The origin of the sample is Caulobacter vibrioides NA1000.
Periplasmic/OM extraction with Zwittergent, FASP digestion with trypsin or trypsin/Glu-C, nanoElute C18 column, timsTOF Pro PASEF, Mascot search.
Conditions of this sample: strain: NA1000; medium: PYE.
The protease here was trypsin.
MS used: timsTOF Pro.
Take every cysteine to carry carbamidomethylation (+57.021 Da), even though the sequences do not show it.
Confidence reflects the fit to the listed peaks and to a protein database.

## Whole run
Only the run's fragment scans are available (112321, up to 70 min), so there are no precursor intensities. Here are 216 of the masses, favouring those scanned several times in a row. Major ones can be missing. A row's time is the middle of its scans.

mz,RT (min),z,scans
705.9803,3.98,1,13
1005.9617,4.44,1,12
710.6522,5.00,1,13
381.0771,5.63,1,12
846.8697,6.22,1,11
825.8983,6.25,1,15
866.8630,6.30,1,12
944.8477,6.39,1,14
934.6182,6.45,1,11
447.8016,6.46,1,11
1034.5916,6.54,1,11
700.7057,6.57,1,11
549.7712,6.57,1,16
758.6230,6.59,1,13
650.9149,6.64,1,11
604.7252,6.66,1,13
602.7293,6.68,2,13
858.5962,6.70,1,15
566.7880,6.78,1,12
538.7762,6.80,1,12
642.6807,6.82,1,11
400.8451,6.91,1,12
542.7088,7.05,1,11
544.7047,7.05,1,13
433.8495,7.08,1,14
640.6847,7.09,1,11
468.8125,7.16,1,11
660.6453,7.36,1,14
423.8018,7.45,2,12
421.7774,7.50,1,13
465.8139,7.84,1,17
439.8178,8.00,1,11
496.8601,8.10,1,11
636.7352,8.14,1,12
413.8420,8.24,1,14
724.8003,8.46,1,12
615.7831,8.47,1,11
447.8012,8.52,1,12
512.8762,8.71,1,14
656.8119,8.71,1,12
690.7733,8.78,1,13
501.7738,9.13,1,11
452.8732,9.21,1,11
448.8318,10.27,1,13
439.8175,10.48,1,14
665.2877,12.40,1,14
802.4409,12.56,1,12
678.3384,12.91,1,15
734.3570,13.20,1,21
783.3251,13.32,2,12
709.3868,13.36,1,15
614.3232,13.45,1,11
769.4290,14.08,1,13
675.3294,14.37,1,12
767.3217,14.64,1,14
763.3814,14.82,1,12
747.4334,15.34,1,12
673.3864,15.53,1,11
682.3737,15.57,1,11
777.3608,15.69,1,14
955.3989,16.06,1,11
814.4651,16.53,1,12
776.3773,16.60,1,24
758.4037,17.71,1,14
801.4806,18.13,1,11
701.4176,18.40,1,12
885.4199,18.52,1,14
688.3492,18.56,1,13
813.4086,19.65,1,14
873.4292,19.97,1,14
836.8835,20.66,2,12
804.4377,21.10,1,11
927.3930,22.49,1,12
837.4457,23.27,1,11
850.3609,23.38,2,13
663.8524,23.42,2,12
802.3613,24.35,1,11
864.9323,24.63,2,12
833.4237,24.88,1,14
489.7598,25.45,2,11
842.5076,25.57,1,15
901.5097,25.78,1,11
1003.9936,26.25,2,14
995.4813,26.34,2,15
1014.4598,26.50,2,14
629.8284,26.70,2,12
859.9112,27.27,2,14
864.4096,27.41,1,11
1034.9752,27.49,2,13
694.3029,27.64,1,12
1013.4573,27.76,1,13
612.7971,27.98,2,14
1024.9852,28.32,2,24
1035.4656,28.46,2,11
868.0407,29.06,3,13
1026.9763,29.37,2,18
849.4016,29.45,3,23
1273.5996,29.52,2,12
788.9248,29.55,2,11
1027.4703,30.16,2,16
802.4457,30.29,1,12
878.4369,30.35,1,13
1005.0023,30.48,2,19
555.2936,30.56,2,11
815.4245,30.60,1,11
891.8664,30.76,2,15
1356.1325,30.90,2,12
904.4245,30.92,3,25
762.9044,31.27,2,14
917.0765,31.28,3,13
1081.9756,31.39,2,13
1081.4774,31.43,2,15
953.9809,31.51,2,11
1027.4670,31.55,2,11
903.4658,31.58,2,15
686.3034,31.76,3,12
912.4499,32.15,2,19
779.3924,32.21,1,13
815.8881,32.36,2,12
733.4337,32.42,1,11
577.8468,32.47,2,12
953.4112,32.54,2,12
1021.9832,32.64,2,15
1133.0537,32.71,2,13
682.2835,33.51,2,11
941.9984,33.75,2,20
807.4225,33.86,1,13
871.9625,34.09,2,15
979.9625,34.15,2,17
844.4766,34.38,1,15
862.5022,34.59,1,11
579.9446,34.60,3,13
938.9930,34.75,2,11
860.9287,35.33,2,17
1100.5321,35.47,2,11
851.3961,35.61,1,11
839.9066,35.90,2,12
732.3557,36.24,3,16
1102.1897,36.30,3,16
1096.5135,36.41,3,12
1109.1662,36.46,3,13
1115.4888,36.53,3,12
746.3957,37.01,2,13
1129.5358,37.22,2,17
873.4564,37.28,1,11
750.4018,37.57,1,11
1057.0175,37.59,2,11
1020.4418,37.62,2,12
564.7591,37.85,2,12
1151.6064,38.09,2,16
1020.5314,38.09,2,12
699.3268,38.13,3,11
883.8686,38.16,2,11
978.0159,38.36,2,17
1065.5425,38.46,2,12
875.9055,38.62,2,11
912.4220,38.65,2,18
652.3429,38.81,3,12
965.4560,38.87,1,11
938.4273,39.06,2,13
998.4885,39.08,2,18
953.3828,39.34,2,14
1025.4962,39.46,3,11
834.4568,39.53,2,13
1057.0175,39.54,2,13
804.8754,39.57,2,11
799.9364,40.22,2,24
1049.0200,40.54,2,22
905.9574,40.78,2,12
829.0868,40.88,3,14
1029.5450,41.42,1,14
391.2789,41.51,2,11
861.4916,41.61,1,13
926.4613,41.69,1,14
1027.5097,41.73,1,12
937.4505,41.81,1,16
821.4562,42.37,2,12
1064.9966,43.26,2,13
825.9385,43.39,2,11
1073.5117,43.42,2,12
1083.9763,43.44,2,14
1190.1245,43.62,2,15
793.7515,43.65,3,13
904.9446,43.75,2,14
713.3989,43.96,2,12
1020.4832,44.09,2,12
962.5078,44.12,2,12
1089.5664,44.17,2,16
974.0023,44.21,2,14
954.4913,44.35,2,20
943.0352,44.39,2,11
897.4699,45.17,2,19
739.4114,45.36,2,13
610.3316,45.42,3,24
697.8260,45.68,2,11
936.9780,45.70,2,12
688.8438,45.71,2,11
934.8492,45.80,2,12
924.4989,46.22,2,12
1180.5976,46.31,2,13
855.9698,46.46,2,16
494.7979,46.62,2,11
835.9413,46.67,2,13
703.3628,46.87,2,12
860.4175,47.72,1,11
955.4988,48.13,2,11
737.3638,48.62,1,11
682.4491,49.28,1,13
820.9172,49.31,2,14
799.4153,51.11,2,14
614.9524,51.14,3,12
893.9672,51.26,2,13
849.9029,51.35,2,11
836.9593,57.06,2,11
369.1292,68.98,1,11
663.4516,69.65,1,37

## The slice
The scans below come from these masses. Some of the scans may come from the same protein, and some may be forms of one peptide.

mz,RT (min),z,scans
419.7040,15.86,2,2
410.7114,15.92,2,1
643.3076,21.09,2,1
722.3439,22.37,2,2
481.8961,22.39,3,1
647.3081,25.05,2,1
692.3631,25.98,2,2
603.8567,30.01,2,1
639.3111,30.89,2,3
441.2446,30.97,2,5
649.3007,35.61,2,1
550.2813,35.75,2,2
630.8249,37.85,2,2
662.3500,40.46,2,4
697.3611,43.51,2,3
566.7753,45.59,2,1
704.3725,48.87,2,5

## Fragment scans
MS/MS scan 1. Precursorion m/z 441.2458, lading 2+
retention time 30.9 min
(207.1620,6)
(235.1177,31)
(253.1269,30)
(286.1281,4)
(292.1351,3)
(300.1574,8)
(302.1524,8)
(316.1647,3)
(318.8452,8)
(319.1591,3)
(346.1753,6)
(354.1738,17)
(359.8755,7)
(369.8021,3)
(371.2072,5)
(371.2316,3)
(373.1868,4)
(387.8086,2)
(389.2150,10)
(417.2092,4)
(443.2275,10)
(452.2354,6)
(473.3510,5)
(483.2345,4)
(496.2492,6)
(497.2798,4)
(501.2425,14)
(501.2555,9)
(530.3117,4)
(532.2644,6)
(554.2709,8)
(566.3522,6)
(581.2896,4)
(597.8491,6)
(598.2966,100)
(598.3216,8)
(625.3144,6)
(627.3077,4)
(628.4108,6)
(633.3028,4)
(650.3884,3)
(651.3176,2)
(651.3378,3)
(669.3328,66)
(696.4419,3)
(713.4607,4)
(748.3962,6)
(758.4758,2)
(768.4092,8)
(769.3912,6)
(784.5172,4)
Possible identities:
- LVAPFTPH: 0.99
Labelled peaks:
y2-H2O+ 235.1177
y2+ 253.1269
internal APF 316.1647
internal PFT 346.1753
y3+ 354.1738
internal APFT 417.2092
internal PFTP 443.2275
y4-H2O+ 483.2345
y4+ 501.2425
y5+ 598.2966
y6-H2O+ 651.3176
y6+ 669.3328
y7+ 768.4092

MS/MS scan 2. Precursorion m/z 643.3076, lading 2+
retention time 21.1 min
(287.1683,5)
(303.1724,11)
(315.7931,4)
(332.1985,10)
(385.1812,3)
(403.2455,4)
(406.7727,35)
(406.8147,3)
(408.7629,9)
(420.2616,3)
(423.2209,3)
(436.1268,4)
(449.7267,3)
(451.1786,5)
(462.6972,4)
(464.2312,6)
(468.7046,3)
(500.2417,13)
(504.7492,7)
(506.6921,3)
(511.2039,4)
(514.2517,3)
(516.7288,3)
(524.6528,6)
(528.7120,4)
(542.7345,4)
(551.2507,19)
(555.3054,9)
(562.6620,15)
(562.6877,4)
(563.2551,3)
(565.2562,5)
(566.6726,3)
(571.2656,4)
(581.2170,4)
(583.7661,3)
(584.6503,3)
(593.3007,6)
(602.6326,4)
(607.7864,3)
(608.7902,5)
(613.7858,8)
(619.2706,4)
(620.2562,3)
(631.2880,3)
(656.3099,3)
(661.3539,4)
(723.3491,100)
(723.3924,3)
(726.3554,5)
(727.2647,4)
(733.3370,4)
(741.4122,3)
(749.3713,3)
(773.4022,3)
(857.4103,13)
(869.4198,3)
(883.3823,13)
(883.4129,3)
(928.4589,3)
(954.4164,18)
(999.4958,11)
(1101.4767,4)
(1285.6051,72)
Possible identities:
- AIFACPAHDQR: 0.99
Labelled peaks:
y2+ 303.1724
b3+ 332.1985
y8-H2O++ 468.7046
y9-NH3++ 542.7345
y9++ 551.2507
b5+ 563.2551
y10++ 607.7864
y6+ 723.3491
y7+ 883.3823
y8+ 954.4164
y9+ 1101.4767
prec+ 1285.6051

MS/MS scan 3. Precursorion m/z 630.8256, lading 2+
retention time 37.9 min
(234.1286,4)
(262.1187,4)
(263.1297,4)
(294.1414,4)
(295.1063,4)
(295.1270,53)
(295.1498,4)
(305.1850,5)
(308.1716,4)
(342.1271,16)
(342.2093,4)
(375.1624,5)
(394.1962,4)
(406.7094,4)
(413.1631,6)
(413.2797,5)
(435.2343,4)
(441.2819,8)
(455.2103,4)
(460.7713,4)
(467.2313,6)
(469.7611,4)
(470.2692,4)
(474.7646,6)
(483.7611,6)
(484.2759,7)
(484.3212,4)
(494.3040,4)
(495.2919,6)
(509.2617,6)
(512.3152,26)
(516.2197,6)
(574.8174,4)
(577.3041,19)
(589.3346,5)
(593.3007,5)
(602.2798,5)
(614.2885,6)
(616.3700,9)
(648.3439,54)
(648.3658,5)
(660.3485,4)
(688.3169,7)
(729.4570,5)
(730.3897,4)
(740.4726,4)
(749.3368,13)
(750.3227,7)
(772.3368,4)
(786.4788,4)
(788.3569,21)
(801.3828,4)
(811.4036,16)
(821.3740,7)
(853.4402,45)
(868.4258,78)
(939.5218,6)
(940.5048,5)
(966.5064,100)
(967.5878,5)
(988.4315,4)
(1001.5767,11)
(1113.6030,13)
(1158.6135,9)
Possible identities:
- KNVVAPEDIFE: 0.99
Labelled peaks:
y2+ 295.1270
b6++ 305.1850
internal PED 342.1271
b3+ 342.2093
internal APED 413.1631
b4+ 441.2819
internal PEDI 455.2103
b9-H2O++ 474.7646
b9++ 483.7611
a5+ 484.3212
b5-H2O+ 494.3040
b5-NH3+ 495.2919
b5+ 512.3152
internal PEDIF 602.2798
y6+ 749.3368
b8+ 853.4402
b9+ 966.5064
b10+ 1113.6030

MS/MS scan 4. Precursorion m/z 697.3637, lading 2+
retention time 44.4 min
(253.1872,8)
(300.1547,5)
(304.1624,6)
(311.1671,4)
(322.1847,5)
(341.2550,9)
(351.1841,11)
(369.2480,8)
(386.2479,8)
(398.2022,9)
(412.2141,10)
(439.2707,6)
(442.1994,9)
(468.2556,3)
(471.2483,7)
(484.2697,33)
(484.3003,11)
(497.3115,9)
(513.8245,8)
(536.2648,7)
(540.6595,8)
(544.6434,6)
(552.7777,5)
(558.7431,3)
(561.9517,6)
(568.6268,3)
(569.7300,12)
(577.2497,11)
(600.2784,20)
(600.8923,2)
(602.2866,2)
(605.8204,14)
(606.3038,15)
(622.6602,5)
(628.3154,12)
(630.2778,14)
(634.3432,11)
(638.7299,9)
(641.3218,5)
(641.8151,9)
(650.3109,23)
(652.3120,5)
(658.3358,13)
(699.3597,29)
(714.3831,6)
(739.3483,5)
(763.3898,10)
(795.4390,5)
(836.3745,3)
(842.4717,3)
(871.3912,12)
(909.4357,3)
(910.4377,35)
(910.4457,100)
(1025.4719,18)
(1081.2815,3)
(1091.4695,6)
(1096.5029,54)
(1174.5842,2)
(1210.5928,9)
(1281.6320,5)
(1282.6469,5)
Possible identities:
- IALADPNVMAHLE: 0.99
Labelled peaks:
internal LAD 300.1547
internal AHL 322.1847
a4+ 341.2550
b4+ 369.2480
y3+ 398.2022
b5+ 484.2697
y5+ 600.2784
y6+ 699.3597
y8+ 910.4457
y9+ 1025.4719
y10+ 1096.5029

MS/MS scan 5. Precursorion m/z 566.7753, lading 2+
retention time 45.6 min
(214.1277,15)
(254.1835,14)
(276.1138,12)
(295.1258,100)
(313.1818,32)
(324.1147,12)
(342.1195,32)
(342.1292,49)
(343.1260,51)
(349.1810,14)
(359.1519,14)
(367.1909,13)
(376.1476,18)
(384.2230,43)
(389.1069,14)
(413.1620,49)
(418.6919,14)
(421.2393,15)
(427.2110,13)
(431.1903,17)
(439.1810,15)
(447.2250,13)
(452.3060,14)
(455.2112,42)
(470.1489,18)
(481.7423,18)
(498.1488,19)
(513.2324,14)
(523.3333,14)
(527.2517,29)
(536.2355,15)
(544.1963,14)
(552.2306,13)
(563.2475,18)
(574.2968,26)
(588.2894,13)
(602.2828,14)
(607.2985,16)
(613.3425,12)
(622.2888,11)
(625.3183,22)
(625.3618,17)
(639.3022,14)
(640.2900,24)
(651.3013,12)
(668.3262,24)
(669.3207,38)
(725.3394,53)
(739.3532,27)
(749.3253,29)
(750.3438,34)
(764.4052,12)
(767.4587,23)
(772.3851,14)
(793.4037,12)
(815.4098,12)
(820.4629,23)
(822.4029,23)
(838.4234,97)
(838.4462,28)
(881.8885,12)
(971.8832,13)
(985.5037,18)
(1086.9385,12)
Against scan 3, this peptide measures about 128.10 Da lighter. The peaks in common include that scan's y2+ and y6+. Moved by the same mass: that scan's b4+ to 313.1818 (b3+ here), b5+ to 384.2230 (b4+ here), b8+ to 725.3394 (b7+ here), b9+ to 838.4234 (b8+ here), b10+ to 985.5037 (b9+ here).
Possible identities:
- NVVAPEDIFE: 0.95
Labelled peaks:
y2+ 295.1258
b3+ 313.1818
internal PED-H2O 324.1147
internal PED 342.1292
b4-NH3+ 367.1909
b4+ 384.2230
internal APED 413.1620
internal PEDI 455.2112
b7+ 725.3394
y6+ 749.3253
b8+ 838.4234
b9+ 985.5037

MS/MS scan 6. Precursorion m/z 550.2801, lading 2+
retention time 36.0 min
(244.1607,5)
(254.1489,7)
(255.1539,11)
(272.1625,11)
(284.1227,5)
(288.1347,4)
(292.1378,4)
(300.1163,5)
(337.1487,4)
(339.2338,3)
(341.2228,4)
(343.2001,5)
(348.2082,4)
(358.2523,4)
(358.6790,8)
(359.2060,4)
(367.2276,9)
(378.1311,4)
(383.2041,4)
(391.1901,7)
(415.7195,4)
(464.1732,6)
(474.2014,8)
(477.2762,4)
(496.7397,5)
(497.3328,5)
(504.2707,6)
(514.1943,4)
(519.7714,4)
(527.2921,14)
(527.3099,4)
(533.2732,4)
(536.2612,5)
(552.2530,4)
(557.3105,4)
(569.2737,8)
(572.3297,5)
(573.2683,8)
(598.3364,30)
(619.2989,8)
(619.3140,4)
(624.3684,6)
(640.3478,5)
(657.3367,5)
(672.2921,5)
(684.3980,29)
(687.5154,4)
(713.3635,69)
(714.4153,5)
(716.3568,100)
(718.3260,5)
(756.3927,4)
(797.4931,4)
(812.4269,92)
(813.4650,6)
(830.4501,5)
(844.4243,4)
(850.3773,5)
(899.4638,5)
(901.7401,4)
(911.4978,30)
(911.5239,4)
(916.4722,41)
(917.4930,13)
Possible identities:
- GMVVDAPWPK: 0.99
Labelled peaks:
internal DAP 284.1227
b3+ 288.1347
y4+ 527.2921
b6+ 573.2683
y5+ 598.3364
y6+ 713.3635
y7+ 812.4269
y8+ 911.4978

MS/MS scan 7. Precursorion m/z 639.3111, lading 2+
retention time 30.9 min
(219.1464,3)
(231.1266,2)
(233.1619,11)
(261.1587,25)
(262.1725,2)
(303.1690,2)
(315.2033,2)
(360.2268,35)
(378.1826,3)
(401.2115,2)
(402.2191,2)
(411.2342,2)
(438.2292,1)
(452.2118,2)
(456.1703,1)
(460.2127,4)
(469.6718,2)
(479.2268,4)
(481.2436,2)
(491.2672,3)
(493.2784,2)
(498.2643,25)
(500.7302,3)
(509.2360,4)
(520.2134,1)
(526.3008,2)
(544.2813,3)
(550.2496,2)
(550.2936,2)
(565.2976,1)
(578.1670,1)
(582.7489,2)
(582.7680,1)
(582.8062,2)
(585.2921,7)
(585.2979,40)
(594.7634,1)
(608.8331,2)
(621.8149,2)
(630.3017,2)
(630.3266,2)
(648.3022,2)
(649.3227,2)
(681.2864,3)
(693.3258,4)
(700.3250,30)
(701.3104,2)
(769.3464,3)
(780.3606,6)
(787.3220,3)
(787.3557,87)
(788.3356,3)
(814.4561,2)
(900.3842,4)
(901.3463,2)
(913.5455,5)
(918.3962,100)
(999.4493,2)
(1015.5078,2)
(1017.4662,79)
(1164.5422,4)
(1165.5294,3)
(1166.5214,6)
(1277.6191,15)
Possible identities:
- LFVMSDSPPER: 0.99
Labelled peaks:
a2+ 233.1619
b2+ 261.1587
b3+ 360.2268
internal FVM 378.1826
y3+ 401.2115
y4-NH3+ 481.2436
b4+ 491.2672
y4+ 498.2643
y9++ 509.2360
y10++ 582.7680
y5+ 585.2979
prec-H2O++ 630.3017
b6+ 693.3258
y6+ 700.3250
y7-H2O+ 769.3464
b7+ 780.3606
y7+ 787.3557
y8-H2O+ 900.3842
y8+ 918.3962
y9-H2O+ 999.4493
y9+ 1017.4662
y10+ 1164.5422
prec+ 1277.6191

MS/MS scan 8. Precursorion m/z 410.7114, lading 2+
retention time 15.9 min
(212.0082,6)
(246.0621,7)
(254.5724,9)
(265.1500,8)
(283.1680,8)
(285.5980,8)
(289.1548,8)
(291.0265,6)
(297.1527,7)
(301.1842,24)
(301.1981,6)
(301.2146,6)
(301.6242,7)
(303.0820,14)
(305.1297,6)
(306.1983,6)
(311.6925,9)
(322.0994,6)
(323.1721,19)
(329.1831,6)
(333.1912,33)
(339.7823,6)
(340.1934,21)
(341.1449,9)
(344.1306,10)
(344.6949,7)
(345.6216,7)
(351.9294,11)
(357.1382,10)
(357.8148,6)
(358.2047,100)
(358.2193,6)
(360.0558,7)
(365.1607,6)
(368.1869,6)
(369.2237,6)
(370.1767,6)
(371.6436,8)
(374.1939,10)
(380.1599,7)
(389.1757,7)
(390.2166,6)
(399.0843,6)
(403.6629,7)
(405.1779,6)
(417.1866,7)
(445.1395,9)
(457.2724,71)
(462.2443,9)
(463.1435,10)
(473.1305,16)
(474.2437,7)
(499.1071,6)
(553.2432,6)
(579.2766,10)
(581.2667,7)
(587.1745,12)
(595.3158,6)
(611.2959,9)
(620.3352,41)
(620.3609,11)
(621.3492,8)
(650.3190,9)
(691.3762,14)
Possible identities:
- EAYVGPGK: 0.99
Labelled peaks:
y3+ 301.1842
y4-H2O+ 340.1934
y4+ 358.2047
y5+ 457.2724
y6+ 620.3352
y7+ 691.3762

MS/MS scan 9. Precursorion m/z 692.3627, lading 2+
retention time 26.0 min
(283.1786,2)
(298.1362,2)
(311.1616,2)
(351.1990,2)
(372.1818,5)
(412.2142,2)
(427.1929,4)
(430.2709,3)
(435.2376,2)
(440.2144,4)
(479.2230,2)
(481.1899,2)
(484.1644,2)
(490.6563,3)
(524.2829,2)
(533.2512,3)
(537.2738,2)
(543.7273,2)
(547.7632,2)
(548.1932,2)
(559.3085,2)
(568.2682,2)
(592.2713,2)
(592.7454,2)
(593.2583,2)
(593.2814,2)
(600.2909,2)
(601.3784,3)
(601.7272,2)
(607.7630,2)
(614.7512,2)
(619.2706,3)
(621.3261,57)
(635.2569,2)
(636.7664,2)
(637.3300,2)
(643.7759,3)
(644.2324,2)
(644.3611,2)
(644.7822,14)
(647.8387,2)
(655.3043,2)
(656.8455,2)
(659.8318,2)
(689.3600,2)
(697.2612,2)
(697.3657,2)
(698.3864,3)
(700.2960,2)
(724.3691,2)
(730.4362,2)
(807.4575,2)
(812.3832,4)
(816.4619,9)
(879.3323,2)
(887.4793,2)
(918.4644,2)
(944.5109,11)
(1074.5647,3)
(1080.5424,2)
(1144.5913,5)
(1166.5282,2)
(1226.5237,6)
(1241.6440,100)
Possible identities:
- AAPAEGASEAVLAAR: 0.99
Labelled peaks:
internal PAE 298.1362
a5+ 412.2142
y4+ 430.2709
y9-H2O++ 435.2376
b5+ 440.2144
b6-H2O+ 479.2230
y11++ 537.2738
b7+ 568.2682
y13++ 621.3261
y14-H2O++ 647.8387
b8+ 655.3043
y14++ 656.8455
y8+ 816.4619
y9+ 887.4793
y10+ 944.5109
y12+ 1144.5913
y13+ 1241.6440

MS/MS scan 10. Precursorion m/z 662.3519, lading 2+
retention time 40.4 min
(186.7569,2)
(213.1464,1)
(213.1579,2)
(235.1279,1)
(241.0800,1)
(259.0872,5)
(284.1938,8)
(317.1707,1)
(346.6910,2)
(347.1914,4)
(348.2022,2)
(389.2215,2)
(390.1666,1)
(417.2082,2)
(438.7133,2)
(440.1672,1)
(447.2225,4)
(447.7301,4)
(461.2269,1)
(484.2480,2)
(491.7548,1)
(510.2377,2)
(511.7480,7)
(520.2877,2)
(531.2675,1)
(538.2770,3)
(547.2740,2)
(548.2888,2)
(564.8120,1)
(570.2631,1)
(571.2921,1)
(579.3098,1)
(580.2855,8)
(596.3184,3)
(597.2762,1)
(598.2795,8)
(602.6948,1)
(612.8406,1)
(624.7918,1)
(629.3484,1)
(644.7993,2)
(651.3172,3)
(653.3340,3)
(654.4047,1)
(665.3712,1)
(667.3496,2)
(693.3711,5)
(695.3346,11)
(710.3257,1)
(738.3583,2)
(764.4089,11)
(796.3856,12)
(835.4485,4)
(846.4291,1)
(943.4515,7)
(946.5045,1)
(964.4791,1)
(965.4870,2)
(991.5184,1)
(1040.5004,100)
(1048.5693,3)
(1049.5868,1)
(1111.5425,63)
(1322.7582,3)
Against scan 1, the neutral mass is about 442.21 Da heavier. Shifted by that mass: that scan's y2+ to 695.3346 (y6+ here), y3+ to 796.3856 (y7+ here), y4+ to 943.4515 (y8+ here), y5+ to 1040.5004 (y9+ here), y6+ to 1111.5425 (y10+ here).
Possible identities:
- LVAPFTPHLAEE: 0.99
Labelled peaks:
b2+ 213.1579
b3+ 284.1938
internal PHL 348.2022
y4+ 461.2269
y9-H2O++ 511.7480
y10-H2O++ 547.2740
internal PFTPH 580.2855
y5+ 598.2795
prec-H2O++ 653.3340
internal PFTPHL 693.3711
y6+ 695.3346
y7+ 796.3856
y8+ 943.4515
y9+ 1040.5004
y10+ 1111.5425

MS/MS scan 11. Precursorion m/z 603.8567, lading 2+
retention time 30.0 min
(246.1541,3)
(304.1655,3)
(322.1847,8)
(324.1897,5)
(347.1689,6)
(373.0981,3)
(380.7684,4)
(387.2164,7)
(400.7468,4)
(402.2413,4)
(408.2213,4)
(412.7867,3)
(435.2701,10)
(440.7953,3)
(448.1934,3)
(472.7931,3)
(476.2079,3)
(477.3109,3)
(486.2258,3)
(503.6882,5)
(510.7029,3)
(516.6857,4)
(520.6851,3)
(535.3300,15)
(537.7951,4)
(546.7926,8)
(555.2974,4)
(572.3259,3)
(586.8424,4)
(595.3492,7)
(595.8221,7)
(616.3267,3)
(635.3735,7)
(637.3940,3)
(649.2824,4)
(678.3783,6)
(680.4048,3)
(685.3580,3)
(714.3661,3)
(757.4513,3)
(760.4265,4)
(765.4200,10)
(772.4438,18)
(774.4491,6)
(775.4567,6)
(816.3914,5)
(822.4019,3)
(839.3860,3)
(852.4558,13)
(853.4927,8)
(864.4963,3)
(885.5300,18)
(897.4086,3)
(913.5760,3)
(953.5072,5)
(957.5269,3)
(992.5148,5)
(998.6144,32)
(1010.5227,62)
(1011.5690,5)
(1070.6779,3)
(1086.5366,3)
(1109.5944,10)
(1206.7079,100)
Possible identities:
- HAILHLLYAR: 0.99
Labelled peaks:
y2+ 246.1541
b3+ 322.1847
b4+ 435.2701
y9++ 535.3300
b5+ 572.3259
prec-NH3++ 595.3492
y6+ 772.4438
y7+ 885.5300
y8+ 998.6144
prec+ 1206.7079

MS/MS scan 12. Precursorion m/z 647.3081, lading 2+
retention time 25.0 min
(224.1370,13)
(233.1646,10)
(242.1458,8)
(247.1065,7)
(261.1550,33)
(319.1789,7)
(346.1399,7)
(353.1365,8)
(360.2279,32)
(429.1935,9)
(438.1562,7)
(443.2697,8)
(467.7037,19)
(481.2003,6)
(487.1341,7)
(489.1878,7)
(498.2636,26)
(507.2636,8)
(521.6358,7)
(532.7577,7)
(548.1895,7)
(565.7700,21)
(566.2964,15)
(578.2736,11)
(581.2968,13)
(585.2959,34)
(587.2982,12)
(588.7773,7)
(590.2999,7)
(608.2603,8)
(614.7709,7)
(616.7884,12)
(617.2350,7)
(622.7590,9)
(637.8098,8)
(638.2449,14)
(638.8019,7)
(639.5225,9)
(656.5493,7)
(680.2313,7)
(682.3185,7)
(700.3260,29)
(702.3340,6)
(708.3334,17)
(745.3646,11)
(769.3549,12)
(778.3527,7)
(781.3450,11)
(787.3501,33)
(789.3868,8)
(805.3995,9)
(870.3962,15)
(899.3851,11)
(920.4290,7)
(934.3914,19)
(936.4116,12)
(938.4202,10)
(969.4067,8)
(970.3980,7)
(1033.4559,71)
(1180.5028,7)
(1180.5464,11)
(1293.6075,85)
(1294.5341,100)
Relative to scan 7, this peptide measures about 15.99 Da heavier. Shared peaks include scan 7's b2+, b3+, y4+, y5+, y6+ and y7+. Moved by the same mass: scan 7's b4+ to 507.2636, y8+ to 934.3914, y9+ to 1033.4559, y10+ to 1180.5464.
Possible identities:
- LFVM[+15.9949]SDSPPER: 0.99
Labelled peaks:
a2+ 233.1646
b2+ 261.1550
b3+ 360.2279
y8++ 467.7037
y4+ 498.2636
b4+ 507.2636
y5+ 585.2959
prec-NH3++ 638.8019
y6-H2O+ 682.3185
y6+ 700.3260
y7-H2O+ 769.3549
b7-H2O+ 778.3527
y7+ 787.3501
y8-CH4SO+ 870.3962
y8+ 934.3914
y9+ 1033.4559
y10+ 1180.5464
prec+ 1293.6075

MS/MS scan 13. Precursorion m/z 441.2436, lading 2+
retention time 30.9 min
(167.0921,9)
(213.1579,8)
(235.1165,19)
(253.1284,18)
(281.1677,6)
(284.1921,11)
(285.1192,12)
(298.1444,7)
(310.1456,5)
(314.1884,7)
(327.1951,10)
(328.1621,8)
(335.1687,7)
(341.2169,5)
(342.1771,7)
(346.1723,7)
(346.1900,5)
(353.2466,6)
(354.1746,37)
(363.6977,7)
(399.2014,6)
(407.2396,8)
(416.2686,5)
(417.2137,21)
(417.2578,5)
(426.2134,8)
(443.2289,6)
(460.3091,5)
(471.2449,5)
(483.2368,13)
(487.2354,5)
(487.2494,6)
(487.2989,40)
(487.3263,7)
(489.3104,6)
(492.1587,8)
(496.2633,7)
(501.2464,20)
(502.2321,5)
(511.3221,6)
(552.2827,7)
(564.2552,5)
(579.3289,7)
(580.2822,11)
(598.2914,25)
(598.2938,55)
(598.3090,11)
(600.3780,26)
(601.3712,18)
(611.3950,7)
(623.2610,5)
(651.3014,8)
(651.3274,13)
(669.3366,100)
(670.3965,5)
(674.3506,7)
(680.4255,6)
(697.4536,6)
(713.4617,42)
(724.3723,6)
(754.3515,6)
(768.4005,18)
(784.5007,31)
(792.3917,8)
Same precursor as scan 1 and at about the same time. Recurring here: that scan's y2+, y3+, y4+, y5+, y6+ and y7+.
Possible identities:
- LVAPFTPH: 0.99
Labelled peaks:
b2+ 213.1579
y2-H2O+ 235.1165
y2+ 253.1284
b3+ 284.1921
internal PFT-H2O 328.1621
y6++ 335.1687
internal PFT 346.1723
y3+ 354.1746
internal APFT 417.2137
internal PFTP 443.2289
y4-H2O+ 483.2368
y4+ 501.2464
y5-H2O+ 580.2822
y5+ 598.2938
y6-H2O+ 651.3274
y6+ 669.3366
y7+ 768.4005

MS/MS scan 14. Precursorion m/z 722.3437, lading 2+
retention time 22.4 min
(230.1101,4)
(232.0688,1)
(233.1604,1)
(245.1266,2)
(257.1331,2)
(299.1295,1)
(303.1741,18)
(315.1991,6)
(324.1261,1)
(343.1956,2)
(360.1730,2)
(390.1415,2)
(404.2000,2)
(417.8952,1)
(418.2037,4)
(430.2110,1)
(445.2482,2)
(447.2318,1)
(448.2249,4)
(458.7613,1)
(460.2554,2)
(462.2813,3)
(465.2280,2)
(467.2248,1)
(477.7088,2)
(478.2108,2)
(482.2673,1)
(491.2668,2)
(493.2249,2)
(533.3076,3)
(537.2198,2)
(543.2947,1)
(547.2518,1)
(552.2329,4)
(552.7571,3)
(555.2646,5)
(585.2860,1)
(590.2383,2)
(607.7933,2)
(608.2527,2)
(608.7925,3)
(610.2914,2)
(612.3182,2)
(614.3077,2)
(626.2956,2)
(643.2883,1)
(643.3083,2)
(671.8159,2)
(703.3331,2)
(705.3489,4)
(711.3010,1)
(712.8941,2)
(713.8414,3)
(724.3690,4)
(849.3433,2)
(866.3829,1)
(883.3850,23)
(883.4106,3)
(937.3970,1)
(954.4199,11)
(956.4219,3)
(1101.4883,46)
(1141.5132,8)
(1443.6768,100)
Compared with scan 2, this peptide measures about 158.07 Da heavier. Shared peaks include scan 2's y2+, y7+, y8+, y9+ and y10++.
Possible identities:
- TGAIFACPAHDQR: 0.99
Labelled peaks:
b3+ 230.1101
y2+ 303.1741
b4+ 343.1956
y3+ 418.2037
y8++ 477.7088
y8++ isotope 478.2108
b6-H2O+ 543.2947
y4+ 555.2646
y10++ 607.7933
y5+ 626.2956
y11++ 643.3083
y12++ 671.8159
b7-H2O+ 703.3331
y6-H2O+ 705.3489
prec-NH3++ 713.8414
y7+ 883.3850
y8-NH3+ 937.3970
y8+ 954.4199
y9+ 1101.4883
b11+ 1141.5132
prec+ 1443.6768

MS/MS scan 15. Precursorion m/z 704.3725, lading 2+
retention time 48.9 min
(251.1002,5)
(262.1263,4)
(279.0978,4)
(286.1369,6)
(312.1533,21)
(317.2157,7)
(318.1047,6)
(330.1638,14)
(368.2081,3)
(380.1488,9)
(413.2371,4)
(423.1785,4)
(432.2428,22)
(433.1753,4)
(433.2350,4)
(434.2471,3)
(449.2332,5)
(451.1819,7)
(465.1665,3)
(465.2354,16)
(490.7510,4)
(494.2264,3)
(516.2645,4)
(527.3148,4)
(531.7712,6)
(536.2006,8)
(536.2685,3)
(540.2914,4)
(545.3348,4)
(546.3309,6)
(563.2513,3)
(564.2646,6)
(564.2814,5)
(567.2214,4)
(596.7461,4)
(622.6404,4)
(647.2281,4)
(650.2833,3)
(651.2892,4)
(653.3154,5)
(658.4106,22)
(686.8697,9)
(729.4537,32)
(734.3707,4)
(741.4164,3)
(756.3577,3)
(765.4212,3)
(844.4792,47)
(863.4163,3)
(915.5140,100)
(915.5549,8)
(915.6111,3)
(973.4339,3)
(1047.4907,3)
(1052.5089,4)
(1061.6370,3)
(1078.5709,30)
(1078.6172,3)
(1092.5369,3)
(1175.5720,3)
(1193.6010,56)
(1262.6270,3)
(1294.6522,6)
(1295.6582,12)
Possible identities:
- ITDYADALIDGLK: 0.99
Labelled peaks:
internal DY-CO 251.1002
internal DY 279.0978
internal IDG 286.1369
b3-H2O+ 312.1533
y3+ 317.2157
b3+ 330.1638
internal DALI 413.2371
y4+ 432.2428
internal TDYA 451.1819
y5-H2O+ 527.3148
a5+ 536.2685
y5+ 545.3348
b5+ 564.2646
y6+ 658.4106
y7+ 729.4537
y8+ 844.4792
b8+ 863.4163
y9+ 915.5140
y10+ 1078.5709
y11-H2O+ 1175.5720
y11+ 1193.6010
y12+ 1294.6522

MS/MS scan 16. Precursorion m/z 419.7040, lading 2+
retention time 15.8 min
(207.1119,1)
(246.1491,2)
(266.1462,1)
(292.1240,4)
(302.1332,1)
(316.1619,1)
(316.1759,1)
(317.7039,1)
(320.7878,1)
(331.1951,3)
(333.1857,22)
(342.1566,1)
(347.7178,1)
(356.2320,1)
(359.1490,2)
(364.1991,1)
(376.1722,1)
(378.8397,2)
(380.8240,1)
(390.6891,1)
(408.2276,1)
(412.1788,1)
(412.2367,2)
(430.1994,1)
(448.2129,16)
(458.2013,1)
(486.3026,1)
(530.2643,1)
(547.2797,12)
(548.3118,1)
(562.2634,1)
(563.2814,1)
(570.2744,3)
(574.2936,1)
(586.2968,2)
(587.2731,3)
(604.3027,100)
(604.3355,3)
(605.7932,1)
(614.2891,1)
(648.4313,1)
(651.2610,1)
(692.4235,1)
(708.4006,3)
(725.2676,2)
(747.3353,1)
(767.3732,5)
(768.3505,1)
Possible identities:
- AYGVDSAR: 0.99
Labelled peaks:
a2+ 207.1119
b3+ 292.1240
internal VDS 302.1332
y3-NH3+ 316.1619
y3+ 333.1857
y4-H2O+ 430.1994
y4+ 448.2129
y5+ 547.2797
y6-H2O+ 586.2968
y6-NH3+ 587.2731
y6+ 604.3027
y7+ 767.3732

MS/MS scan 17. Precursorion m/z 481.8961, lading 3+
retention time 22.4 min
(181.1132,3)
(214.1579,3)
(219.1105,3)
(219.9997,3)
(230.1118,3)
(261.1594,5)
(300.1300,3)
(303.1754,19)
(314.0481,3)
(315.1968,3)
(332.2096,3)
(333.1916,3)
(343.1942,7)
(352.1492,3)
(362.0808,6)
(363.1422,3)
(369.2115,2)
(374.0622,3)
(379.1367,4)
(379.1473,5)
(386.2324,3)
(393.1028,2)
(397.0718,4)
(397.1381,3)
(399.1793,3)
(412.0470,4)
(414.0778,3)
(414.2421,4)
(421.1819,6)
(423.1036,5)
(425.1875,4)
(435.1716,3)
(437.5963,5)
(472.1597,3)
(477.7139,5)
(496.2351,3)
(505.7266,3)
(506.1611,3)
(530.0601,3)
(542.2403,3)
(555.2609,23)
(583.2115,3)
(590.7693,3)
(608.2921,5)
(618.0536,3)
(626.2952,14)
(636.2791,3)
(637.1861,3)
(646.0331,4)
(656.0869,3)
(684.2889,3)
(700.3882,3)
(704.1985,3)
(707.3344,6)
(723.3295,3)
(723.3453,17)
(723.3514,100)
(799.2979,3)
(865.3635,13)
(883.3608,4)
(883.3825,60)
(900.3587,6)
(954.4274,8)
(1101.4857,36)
The same neutral mass as scan 14, in a different charge state and at about the same time. The peaks in common include scan 14's b4+, y2+, y4+, y5+, y7+, y8+, y8++ and y9+.
Possible identities:
- TGAIFACPAHDQR: 0.99
Labelled peaks:
internal FA 219.1105
b3+ 230.1118
internal IF 261.1594
y2+ 303.1754
b4+ 343.1942
internal PAHD 421.1819
y8++ 477.7139
y9-H2O++ 542.2403
y4+ 555.2609
y5-H2O+ 608.2921
y5+ 626.2952
y6+ 723.3514
y7-H2O+ 865.3635
y7+ 883.3825
y8+ 954.4274
y9+ 1101.4857

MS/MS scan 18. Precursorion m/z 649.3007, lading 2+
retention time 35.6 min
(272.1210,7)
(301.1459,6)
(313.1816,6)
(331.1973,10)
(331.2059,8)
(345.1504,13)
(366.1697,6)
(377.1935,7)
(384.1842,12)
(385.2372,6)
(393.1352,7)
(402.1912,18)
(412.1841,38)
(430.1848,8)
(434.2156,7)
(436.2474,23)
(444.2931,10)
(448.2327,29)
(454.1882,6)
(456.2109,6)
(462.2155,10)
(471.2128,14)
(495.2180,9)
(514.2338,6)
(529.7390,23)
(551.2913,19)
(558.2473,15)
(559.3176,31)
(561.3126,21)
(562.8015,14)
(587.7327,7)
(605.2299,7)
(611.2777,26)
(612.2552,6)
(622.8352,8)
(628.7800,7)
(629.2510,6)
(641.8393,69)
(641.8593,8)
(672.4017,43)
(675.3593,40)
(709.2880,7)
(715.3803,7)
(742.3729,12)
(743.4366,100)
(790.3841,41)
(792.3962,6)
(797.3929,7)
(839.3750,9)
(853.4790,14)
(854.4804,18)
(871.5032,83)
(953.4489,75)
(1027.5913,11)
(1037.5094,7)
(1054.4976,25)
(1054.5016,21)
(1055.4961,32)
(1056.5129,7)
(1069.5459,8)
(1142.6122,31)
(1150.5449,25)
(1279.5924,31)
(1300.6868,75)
Possible identities:
- GWTYDNIAAMR: 0.99
Labelled peaks:
b3+ 345.1504
y3+ 377.1935
y4+ 448.2327
y5+ 561.3126
b5-H2O+ 605.2299
y6+ 675.3593
y7+ 790.3841
y8+ 953.4489
y9+ 1054.4976
y9+ isotope 1055.4961

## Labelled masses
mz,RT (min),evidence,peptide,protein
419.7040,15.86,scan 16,AYGVDSAR,leuS
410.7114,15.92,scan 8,EAYVGPGK,leuS
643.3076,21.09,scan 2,AIFACPAHDQR,leuS
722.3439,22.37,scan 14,TGAIFACPAHDQR,leuS
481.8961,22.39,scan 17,TGAIFACPAHDQR,leuS
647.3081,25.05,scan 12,LFVM[+15.9949]SDSPPER,leuS
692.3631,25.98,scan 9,AAPAEGASEAVLAAR,leuS (or a close relative)
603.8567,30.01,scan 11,HAILHLLYAR,leuS
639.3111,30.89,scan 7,LFVMSDSPPER,leuS
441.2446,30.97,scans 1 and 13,LVAPFTPH,leuS
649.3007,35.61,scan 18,GWTYDNIAAMR,leuS
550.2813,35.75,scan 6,GMVVDAPWPK,leuS
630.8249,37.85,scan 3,KNVVAPEDIFE,leuS
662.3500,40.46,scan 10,LVAPFTPHLAEE,leuS
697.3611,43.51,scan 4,IALADPNVMAHLE,leuS
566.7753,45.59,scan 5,NVVAPEDIFE,leuS
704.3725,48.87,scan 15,ITDYADALIDGLK,leuS

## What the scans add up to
- Scans 1, 2, 3, 4, 5, 6, 7, 8, 9, 10, 11, 12, 13, 14, 15, 16, 17 and 18: 15 peptides of Leucine--tRNA ligase (leuS, B8GW27). These scans cover residues 99-109, 195-207, 338-350, 381-388, 542-551, 629-658, 737-751, 761-772, 781-790 and 829-841 of its 861 residues. 1 of the peptides could also come from a close relative.